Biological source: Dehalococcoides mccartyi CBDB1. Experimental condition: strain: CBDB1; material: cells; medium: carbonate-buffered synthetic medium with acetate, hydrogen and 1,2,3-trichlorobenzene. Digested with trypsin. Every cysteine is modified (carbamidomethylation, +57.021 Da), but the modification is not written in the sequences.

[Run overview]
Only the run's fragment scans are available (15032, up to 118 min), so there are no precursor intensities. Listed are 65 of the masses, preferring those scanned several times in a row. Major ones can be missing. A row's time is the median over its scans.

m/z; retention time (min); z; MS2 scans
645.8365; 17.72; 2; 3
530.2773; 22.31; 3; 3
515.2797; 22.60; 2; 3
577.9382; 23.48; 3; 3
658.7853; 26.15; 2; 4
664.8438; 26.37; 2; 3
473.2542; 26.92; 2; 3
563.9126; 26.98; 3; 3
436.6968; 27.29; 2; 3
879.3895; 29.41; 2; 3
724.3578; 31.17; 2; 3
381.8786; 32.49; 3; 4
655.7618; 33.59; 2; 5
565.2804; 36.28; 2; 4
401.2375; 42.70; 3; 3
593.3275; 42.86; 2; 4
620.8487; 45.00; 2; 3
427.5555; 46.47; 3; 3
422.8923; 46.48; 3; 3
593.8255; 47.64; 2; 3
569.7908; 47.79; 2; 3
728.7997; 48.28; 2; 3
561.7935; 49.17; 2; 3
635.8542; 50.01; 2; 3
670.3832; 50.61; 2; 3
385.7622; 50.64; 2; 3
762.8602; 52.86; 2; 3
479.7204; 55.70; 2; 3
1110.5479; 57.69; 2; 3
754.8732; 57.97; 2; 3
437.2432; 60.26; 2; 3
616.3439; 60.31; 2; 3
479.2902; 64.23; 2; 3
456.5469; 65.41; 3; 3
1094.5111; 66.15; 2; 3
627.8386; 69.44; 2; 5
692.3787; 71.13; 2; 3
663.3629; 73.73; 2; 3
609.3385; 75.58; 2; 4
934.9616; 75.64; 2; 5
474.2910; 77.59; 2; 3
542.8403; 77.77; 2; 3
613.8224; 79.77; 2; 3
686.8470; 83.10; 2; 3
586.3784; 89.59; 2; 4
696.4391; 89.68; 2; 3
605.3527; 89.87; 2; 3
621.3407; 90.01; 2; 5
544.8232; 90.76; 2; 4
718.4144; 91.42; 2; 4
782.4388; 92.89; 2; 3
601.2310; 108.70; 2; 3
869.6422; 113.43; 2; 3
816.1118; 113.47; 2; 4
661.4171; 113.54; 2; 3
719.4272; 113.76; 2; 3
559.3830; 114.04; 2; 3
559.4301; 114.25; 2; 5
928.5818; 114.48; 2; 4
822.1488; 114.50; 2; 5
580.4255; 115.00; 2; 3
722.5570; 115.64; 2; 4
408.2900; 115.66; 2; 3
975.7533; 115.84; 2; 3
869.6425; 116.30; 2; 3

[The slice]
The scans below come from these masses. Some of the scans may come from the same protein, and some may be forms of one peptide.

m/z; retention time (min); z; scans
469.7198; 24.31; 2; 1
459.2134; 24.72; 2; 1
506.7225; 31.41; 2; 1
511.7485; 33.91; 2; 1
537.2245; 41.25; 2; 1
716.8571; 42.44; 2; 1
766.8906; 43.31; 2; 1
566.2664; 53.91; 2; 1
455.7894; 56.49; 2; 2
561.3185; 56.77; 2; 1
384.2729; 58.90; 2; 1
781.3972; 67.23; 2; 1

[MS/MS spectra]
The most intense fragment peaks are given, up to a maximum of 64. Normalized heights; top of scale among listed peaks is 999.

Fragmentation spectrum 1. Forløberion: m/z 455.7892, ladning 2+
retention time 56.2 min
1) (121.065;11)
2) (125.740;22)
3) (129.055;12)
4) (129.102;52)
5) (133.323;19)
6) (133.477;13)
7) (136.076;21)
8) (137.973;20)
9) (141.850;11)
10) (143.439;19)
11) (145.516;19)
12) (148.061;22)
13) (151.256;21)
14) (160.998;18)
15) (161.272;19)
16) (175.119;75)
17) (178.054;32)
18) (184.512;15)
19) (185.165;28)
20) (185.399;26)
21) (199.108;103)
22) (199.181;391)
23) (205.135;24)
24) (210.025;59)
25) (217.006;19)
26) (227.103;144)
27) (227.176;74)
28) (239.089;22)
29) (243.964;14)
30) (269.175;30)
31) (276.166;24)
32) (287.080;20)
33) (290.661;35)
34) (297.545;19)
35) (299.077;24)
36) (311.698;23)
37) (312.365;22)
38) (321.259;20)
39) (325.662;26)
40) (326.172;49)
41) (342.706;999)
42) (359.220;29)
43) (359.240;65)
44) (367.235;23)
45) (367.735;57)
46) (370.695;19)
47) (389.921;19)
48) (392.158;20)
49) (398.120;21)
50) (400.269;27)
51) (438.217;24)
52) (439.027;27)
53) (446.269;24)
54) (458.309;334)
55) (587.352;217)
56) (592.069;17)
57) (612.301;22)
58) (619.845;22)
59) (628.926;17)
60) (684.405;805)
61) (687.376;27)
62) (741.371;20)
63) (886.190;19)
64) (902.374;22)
Putative IDs:
1. LIPEVLAR	0.85
2. another sequence or form	0.15
Source protein: Type II secretion system protein GspE (gspE, A0A916KN17)
Identified fragments: 342.706 (y6++), 684.405 (y6), 199.181 (a2), 458.309 (y4), 587.352 (y5), 227.103 (internal PE), 199.108 (internal PE-CO), 175.119 (y1), 227.176 (b2), 359.240 (y3), 326.172 (internal PEV)

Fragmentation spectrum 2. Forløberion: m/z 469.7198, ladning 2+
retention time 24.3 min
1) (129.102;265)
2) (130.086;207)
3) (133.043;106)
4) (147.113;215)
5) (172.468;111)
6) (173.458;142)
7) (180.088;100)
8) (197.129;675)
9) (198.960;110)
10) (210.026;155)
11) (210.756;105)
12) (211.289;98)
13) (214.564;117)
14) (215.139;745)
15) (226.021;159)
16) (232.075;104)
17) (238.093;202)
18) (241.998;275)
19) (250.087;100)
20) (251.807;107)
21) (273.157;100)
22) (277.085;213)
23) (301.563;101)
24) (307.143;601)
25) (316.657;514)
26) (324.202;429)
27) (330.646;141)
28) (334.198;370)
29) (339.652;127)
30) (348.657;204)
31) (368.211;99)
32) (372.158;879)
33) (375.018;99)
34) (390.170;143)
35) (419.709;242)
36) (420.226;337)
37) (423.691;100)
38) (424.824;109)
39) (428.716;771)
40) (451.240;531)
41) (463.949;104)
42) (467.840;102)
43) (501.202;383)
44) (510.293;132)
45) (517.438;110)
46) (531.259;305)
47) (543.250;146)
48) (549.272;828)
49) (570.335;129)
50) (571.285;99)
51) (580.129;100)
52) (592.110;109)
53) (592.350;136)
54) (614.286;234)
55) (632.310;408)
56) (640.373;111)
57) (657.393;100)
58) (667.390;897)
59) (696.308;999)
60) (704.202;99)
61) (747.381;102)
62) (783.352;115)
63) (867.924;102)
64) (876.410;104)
Putative IDs:
1. EIM(ox)ELCK	0.99
Source protein: Carbon-nitrogen hydrolase family protein (cbdbA1070, A0A916NVE8)
Identified fragments: 696.308 (y5), 372.158 (b3-H2O), 549.272 (y4), 215.139 (a2), 307.143 (y2), 316.657 (y5-CH4SO++), 632.310 (y5-CH4SO), 501.202 (b4-H2O), 420.226 (y3), 531.259 (y4-H2O), 129.102 (y1-H2O), 614.286 (b5-H2O), 147.113 (y1), 130.086 (y1-NH3), 348.657 (y5++), 390.170 (b3), 339.652 (y5-H2O++), 133.043 (C(cam) immonium)

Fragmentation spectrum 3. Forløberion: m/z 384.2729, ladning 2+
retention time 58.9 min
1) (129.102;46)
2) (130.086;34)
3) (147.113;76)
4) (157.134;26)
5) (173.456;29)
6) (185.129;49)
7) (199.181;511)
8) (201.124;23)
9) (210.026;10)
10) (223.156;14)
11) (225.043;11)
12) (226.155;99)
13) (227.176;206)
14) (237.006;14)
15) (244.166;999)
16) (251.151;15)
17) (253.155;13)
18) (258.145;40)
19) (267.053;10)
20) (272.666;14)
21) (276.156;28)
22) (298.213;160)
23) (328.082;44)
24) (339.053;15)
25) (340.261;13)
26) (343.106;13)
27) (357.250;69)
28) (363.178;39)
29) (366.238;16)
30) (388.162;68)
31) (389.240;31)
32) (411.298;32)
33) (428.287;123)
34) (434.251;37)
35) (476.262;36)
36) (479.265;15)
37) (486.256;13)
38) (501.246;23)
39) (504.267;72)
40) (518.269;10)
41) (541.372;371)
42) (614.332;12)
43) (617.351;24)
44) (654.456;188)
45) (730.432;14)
Putative IDs:
1. ILIAIPK	0.99
Source protein: Type II secretion system protein GspE (gspE, A0A916KN17)
Identified fragments: 244.166 (y2), 199.181 (a2), 541.372 (y5), 227.176 (b2), 654.456 (y6), 298.213 (internal LIA), 428.287 (y4), 226.155 (y2-H2O), 147.113 (y1), 357.250 (y3), 185.129 (internal IA), 129.102 (y1-H2O), 130.086 (y1-NH3), 411.298 (b4), 157.134 (internal IA-CO), 340.261 (b3)

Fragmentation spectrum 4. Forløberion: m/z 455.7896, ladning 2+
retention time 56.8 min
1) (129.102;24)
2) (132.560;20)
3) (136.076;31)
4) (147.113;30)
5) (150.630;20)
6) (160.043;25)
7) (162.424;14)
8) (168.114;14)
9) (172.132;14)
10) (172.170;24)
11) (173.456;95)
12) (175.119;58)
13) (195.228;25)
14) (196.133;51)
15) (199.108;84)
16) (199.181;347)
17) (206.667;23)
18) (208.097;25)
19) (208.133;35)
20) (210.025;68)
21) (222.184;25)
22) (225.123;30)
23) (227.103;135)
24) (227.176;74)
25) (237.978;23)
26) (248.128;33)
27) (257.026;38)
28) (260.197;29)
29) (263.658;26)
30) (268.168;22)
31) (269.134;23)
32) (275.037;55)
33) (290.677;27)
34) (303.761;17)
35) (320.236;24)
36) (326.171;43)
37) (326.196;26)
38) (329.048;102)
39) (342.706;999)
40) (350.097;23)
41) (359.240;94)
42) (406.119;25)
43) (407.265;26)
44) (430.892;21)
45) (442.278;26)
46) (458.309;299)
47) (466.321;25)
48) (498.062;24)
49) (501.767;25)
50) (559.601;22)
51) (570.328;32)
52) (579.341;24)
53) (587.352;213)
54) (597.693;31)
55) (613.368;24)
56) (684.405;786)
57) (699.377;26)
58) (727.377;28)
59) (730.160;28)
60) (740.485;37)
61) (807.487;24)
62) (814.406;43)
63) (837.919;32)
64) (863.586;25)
The same precursor as scan 1. The peaks in common include scan 1's b2, y1, y3, y4, y5, y6 and y6++.
Putative IDs:
1. LIPEVLAR	0.85
2. another sequence or form	0.15
Source protein: Type II secretion system protein GspE (gspE, A0A916KN17)
Identified fragments: 342.706 (y6++), 684.405 (y6), 199.181 (a2), 458.309 (y4), 587.352 (y5), 227.103 (internal PE), 359.240 (y3), 199.108 (internal PE-CO), 227.176 (b2), 175.119 (y1), 326.171 (internal PEV), 570.328 (y5-NH3)

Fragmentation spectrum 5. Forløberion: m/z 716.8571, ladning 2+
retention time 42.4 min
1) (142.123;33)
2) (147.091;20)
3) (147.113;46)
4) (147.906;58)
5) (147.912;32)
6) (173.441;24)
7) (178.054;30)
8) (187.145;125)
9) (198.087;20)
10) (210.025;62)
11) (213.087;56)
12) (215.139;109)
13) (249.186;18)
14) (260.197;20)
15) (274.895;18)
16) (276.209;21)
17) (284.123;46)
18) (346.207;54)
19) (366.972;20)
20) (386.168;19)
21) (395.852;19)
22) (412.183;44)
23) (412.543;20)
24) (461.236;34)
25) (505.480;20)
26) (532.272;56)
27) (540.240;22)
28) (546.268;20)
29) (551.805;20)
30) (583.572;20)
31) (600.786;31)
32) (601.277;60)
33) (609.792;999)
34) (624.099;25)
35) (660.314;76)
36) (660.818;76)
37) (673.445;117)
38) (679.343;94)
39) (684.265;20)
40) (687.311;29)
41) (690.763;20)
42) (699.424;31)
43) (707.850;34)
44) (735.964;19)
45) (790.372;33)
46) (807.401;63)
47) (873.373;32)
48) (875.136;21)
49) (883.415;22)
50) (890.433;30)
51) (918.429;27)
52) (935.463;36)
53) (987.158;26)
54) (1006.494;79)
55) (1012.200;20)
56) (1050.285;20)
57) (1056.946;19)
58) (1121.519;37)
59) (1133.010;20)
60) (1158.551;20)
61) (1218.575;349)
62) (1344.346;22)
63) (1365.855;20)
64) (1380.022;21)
Putative IDs:
1. ITPDAQQFADAQK	0.99
Source protein: Type II secretion system protein GspE (gspE, A0A916KN17)
Identified fragments: 609.792 (y11++), 1218.575 (y11), 187.145 (a2), 215.139 (b2), 679.343 (y6), 1006.494 (y9), 660.818 (y12++ 13C), 660.314 (y12++), 807.401 (y7), 601.277 (y11-NH3++), 213.087 (internal PD), 532.272 (y5), 346.207 (y3), 284.123 (internal PDA), 147.113 (y1), 412.183 (internal PDAQ), 1121.519 (y10), 935.463 (y8), 707.850 (p-H2O++), 461.236 (y4), 790.372 (y7-NH3), 600.786 (y11-H2O++), 687.311 (internal PDAQQF), 918.429 (y8-NH3), 540.240 (internal PDAQQ), 1158.551 (b11), 386.168 (internal ADAQ)

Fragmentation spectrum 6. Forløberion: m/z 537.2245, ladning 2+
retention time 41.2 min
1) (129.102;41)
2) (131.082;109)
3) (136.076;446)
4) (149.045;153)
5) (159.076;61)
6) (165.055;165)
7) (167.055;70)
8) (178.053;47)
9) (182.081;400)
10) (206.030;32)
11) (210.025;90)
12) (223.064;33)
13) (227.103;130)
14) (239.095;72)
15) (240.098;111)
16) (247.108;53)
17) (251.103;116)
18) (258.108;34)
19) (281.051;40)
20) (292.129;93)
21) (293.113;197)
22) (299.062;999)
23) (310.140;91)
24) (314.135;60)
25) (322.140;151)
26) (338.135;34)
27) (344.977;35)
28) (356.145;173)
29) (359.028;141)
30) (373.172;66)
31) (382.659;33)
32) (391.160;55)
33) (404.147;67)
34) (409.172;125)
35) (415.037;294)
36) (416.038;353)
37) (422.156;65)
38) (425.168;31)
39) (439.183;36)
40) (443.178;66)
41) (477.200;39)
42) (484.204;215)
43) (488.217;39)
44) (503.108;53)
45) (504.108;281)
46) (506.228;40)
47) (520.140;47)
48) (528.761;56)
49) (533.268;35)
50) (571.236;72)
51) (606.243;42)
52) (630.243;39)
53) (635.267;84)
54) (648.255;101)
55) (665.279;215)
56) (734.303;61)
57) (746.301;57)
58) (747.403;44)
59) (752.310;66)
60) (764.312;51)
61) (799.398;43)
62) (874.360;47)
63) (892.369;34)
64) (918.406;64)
Putative IDs:
1. SAYSPEEQY	0.99
Source protein: Type II secretion system protein GspE (gspE, A0A916KN17)
Identified fragments: 136.076 (Y immonium), 182.081 (y1), 665.279 (y5), 484.204 (internal PEEQ), 293.113 (y2-NH3), 356.145 (internal PEE), 322.140 (b3), 409.172 (b4), 131.082 (a2), 648.255 (y5-NH3), 292.129 (y2-H2O), 310.140 (y2), 635.267 (b6), 752.310 (y6), 443.178 (internal SPEE), 422.156 (y3-NH3), 734.303 (y6-H2O), 159.076 (b2), 314.135 (internal SPE), 746.301 (b7-H2O), 391.160 (b4-H2O), 764.312 (b7), 874.360 (b8-H2O), 506.228 (b5), 488.217 (b5-H2O), 477.200 (internal YSPE), 439.183 (y3), 338.135 (internal PEE-H2O), 892.369 (b8)

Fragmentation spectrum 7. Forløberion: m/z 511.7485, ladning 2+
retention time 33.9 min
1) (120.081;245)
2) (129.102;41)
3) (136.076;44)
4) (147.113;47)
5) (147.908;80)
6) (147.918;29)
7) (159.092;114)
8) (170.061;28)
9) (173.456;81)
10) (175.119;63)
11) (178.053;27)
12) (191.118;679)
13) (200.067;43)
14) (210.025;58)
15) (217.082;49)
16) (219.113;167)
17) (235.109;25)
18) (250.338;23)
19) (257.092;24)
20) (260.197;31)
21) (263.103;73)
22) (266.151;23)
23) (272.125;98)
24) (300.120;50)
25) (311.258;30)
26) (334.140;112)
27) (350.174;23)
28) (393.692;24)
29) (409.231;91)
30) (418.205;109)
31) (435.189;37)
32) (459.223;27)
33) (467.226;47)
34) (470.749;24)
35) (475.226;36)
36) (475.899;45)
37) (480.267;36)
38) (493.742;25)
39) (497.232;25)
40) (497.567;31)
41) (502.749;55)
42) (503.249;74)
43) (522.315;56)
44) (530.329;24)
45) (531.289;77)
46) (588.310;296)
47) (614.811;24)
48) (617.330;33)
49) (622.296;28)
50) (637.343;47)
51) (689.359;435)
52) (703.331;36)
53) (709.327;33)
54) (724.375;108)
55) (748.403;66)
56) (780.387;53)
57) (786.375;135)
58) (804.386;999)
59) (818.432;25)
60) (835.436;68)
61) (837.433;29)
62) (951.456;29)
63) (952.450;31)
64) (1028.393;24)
Putative IDs:
1. AFDTGINER	0.99
Source protein: Type II secretion system protein GspE (gspE, A0A916KN17)
Identified fragments: 804.386 (y7), 191.118 (a2), 689.359 (y6), 588.310 (y5), 120.081 (F immonium), 219.113 (b2), 786.375 (y7-H2O), 334.140 (b3), 418.205 (y3), 531.289 (y4), 263.103 (internal FD), 175.119 (y1), 502.749 (p-H2O++), 217.082 (internal DT), 467.226 (y8-H2O++), 435.189 (b4), 951.456 (y8), 235.109 (internal FD-CO), 393.692 (y7-H2O++), 266.151 (y4++)

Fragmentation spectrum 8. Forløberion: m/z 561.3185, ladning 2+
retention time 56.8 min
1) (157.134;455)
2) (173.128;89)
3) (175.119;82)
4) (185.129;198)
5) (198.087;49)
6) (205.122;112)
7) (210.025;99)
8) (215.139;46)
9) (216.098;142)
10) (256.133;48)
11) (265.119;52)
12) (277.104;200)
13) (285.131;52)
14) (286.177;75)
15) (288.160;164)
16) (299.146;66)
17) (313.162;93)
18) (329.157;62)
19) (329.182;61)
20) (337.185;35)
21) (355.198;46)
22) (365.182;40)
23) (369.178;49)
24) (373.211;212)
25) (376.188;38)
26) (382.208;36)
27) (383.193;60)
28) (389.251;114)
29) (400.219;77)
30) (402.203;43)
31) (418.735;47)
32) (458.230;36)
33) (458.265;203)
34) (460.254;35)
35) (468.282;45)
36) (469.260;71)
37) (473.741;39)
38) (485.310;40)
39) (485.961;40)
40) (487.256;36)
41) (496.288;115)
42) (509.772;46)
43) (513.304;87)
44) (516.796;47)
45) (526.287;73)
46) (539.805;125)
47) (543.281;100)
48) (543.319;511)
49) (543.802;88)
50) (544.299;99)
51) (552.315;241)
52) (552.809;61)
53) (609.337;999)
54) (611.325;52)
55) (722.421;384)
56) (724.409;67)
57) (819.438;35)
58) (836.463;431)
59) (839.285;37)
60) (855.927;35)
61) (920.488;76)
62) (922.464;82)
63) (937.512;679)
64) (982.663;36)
Putative IDs:
1. ALTNLGYTIR	0.99
Source protein: Type II secretion system protein GspE (gspE, A0A916KN17)
Identified fragments: 609.337 (y5), 937.512 (y8), 157.134 (a2), 836.463 (y7), 722.421 (y6), 552.315 (y4), 185.129 (b2), 216.098 (internal TN), 389.251 (y3), 513.304 (b5), 175.119 (y1), 400.219 (b4), 920.488 (y8-NH3), 286.177 (b3), 469.260 (y8++), 329.182 (internal LTN), 552.809 (p-NH3++), 383.193 (b4-NH3), 265.119 (internal YT), 198.087 (internal TN-H2O), 418.735 (y7++), 516.796 (y9-H2O++), 215.139 (internal LT), 485.310 (a5), 382.208 (b4-H2O), 460.254 (y8-H2O++), 819.438 (y7-NH3)

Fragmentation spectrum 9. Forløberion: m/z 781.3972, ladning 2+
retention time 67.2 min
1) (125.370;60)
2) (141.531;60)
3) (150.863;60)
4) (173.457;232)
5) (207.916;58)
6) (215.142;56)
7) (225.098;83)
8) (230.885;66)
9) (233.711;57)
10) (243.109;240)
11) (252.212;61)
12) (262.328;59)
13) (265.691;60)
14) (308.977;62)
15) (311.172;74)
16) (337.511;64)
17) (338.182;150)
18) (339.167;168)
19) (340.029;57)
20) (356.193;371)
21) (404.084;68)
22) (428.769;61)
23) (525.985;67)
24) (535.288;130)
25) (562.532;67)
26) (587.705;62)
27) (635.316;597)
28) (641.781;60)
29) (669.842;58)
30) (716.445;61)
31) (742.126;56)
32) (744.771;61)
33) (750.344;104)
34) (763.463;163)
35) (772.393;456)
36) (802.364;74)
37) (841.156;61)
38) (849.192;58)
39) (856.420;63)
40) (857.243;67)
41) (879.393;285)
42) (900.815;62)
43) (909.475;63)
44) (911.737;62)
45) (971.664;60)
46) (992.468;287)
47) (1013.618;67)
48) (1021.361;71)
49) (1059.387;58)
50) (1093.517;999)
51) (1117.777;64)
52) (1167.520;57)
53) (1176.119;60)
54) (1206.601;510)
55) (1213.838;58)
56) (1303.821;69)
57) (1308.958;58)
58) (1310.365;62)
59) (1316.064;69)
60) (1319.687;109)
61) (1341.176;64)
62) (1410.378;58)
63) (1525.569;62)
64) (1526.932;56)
Putative IDs:
1. QNIITIEDPAEYR	0.99
Source protein: Type II secretion system protein GspE (gspE, A0A916KN17)
Identified fragments: 1093.517 (y9), 635.316 (y5), 1206.601 (y10), 772.393 (p-H2O++), 356.193 (b3), 992.468 (y8), 879.393 (y7), 243.109 (b2), 339.167 (b3-NH3), 338.182 (y2), 1319.687 (y11), 750.344 (y6), 225.098 (b2-H2O), 909.475 (b8-H2O)

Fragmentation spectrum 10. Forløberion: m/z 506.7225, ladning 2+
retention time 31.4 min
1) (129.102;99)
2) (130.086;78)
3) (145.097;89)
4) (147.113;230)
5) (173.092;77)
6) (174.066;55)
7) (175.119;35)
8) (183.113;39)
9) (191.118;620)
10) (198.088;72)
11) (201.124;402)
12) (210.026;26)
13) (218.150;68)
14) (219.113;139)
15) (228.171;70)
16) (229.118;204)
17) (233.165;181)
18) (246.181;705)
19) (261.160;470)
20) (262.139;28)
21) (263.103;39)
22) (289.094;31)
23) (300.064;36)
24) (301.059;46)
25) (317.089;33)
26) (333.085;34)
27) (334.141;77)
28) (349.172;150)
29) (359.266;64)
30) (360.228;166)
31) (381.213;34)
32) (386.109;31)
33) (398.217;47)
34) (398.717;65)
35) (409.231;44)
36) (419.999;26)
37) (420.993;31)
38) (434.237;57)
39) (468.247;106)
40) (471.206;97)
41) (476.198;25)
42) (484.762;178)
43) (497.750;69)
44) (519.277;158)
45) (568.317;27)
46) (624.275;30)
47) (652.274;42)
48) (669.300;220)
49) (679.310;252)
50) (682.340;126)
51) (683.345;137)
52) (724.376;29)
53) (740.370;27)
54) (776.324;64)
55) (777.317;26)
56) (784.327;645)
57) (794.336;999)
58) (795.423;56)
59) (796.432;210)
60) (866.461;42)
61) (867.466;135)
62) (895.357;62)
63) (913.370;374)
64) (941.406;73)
Putative IDs:
1. AFDCGISDK	0.99
Source protein: Type II secretion system protein GspE (gspE, A0A916KN17)
Identified fragments: 794.336 (y7), 191.118 (a2), 679.310 (y6), 147.113 (y1), 519.277 (y5), 349.172 (y3), 219.113 (b2), 129.102 (y1-H2O), 471.206 (y8++), 130.086 (y1-NH3), 334.141 (b3), 941.406 (y8), 776.324 (y7-H2O), 333.085 (internal DCG), 262.139 (y2)

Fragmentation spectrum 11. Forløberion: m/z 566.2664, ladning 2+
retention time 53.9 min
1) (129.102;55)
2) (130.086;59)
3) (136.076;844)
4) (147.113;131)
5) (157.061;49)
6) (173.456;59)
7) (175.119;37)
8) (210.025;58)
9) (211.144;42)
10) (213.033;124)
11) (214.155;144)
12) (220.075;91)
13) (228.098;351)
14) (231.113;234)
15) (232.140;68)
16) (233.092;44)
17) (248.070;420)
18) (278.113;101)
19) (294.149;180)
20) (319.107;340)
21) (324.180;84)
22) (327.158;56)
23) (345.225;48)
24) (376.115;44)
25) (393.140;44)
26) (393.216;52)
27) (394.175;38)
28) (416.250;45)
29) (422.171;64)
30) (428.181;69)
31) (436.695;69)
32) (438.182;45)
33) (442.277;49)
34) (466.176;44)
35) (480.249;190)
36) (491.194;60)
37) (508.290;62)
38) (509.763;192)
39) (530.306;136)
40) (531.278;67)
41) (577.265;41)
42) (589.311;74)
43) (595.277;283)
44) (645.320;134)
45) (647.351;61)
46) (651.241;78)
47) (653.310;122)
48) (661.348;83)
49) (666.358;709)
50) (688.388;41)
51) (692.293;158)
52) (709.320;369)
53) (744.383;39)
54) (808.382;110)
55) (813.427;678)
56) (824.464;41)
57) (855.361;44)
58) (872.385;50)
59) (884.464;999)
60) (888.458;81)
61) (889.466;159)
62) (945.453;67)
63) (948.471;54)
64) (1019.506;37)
Putative IDs:
1. SCAFTGYLGR	0.99
Source protein: Type II secretion system protein GspE (gspE, A0A916KN17)
Identified fragments: 884.464 (y8), 136.076 (Y immonium), 666.358 (y6), 813.427 (y7), 248.070 (b2), 319.107 (b3), 220.075 (a2), 232.140 (y2), 508.290 (y4), 345.225 (y3), 438.182 (a4), 466.176 (b4), 175.119 (y1)

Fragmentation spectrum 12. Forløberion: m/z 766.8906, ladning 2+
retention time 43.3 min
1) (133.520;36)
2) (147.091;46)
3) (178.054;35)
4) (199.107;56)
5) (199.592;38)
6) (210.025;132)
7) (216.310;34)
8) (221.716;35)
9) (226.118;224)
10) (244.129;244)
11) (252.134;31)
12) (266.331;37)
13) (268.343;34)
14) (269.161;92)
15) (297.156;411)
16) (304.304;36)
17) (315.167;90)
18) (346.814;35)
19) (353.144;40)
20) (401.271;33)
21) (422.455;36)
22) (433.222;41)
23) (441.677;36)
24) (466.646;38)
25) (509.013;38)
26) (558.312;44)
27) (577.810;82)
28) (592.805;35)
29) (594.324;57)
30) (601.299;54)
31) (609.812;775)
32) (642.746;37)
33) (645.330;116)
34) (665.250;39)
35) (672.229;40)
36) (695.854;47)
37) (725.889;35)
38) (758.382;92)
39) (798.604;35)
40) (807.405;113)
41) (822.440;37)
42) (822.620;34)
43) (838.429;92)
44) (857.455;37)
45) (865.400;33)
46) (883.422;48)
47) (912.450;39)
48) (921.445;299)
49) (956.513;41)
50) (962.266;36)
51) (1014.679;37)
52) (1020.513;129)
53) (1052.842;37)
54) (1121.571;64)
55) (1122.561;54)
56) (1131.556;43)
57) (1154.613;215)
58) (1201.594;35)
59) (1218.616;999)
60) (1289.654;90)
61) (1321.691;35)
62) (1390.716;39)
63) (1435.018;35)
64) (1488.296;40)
Putative IDs:
1. AATAPTVNGEM(ox)SVLR	0.99
Source protein: Type II secretion system protein GspE (gspE, A0A916KN17)
Identified fragments: 1218.616 (y11), 609.812 (y11++), 297.156 (b4-H2O), 921.445 (y8), 244.129 (b3), 226.118 (b3-H2O), 1154.613 (y11-CH4SO), 1020.513 (y9), 645.330 (y12++), 807.405 (y7), 758.382 (p-NH3++), 1289.654 (y12), 315.167 (b4), 577.810 (y11-CH4SO++), 1121.571 (y10), 594.324 (b7-H2O), 199.107 (internal PT), 601.299 (y11-NH3++), 695.854 (y13++), 956.513 (y9-CH4SO), 912.450 (b10), 857.455 (y8-CH4SO), 1201.594 (y11-NH3)

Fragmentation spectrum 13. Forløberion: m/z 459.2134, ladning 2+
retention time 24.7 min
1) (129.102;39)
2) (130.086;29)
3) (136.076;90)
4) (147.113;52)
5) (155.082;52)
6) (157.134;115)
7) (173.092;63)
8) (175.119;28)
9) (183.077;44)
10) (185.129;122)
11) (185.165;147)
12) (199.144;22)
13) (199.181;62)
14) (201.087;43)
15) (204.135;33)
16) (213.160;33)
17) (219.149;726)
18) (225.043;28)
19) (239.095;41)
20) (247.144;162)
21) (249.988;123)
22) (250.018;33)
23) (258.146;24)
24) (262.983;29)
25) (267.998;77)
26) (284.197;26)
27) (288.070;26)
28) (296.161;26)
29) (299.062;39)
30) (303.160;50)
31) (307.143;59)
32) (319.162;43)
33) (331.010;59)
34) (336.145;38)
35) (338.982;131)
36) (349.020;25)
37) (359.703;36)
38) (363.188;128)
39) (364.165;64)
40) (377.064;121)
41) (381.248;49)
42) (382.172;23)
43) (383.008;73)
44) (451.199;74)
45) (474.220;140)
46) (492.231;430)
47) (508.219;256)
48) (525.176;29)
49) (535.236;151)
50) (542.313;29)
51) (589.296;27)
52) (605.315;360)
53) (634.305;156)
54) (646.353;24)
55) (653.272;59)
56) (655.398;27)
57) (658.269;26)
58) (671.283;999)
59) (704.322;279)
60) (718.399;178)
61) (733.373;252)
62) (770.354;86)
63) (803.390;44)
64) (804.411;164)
Putative IDs:
1. FVYGSGCK	0.99
Source protein: Type II secretion system protein GspE (gspE, A0A916KN17)
Identified fragments: 671.283 (y6), 219.149 (a2), 508.219 (y5), 247.144 (b2), 136.076 (Y immonium), 770.354 (y7), 451.199 (y4), 364.165 (y3), 307.143 (y2), 653.272 (y6-H2O), 147.113 (y1), 129.102 (y1-H2O), 336.145 (y6++), 130.086 (y1-NH3)
Probable second peptide in the scan: IAVVTDDGK, 2+, precursor 459.25. Ions: 185.129 (b2), 204.135 (y2), 284.197 (b3), 319.162 (y3), 535.236 (y5), 634.305 (y6), 733.373 (y7), 804.411 (y8)

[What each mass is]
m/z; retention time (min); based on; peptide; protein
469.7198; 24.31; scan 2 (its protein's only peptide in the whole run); EIM(ox)ELCK; Carbon-nitrogen hydrolase family protein (A0A916NVE8) (rests on one peptide)
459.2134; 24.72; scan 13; FVYGSGCK; gspE
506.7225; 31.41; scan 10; AFDCGISDK; gspE
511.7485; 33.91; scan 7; AFDTGINER; gspE
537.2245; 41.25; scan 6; SAYSPEEQY; gspE
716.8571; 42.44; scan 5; ITPDAQQFADAQK; gspE
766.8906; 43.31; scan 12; AATAPTVNGEM(ox)SVLR; gspE
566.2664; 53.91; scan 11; SCAFTGYLGR; gspE
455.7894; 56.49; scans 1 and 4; LIPEVLAR; gspE
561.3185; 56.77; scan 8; ALTNLGYTIR; gspE
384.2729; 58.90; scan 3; ILIAIPK; gspE
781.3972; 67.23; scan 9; QNIITIEDPAEYR; gspE

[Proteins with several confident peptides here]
- Scans 1, 3, 4, 5, 6, 7, 8, 9, 10, 11, 12 and 13: 11 peptides of Type II secretion system protein GspE (gspE, A0A916KN17). These scans cover residues 85-100, 151-160, 212-220, 228-240, 295-302, 480-494, 555-567, 694-711 and 770-778 of its 778 residues.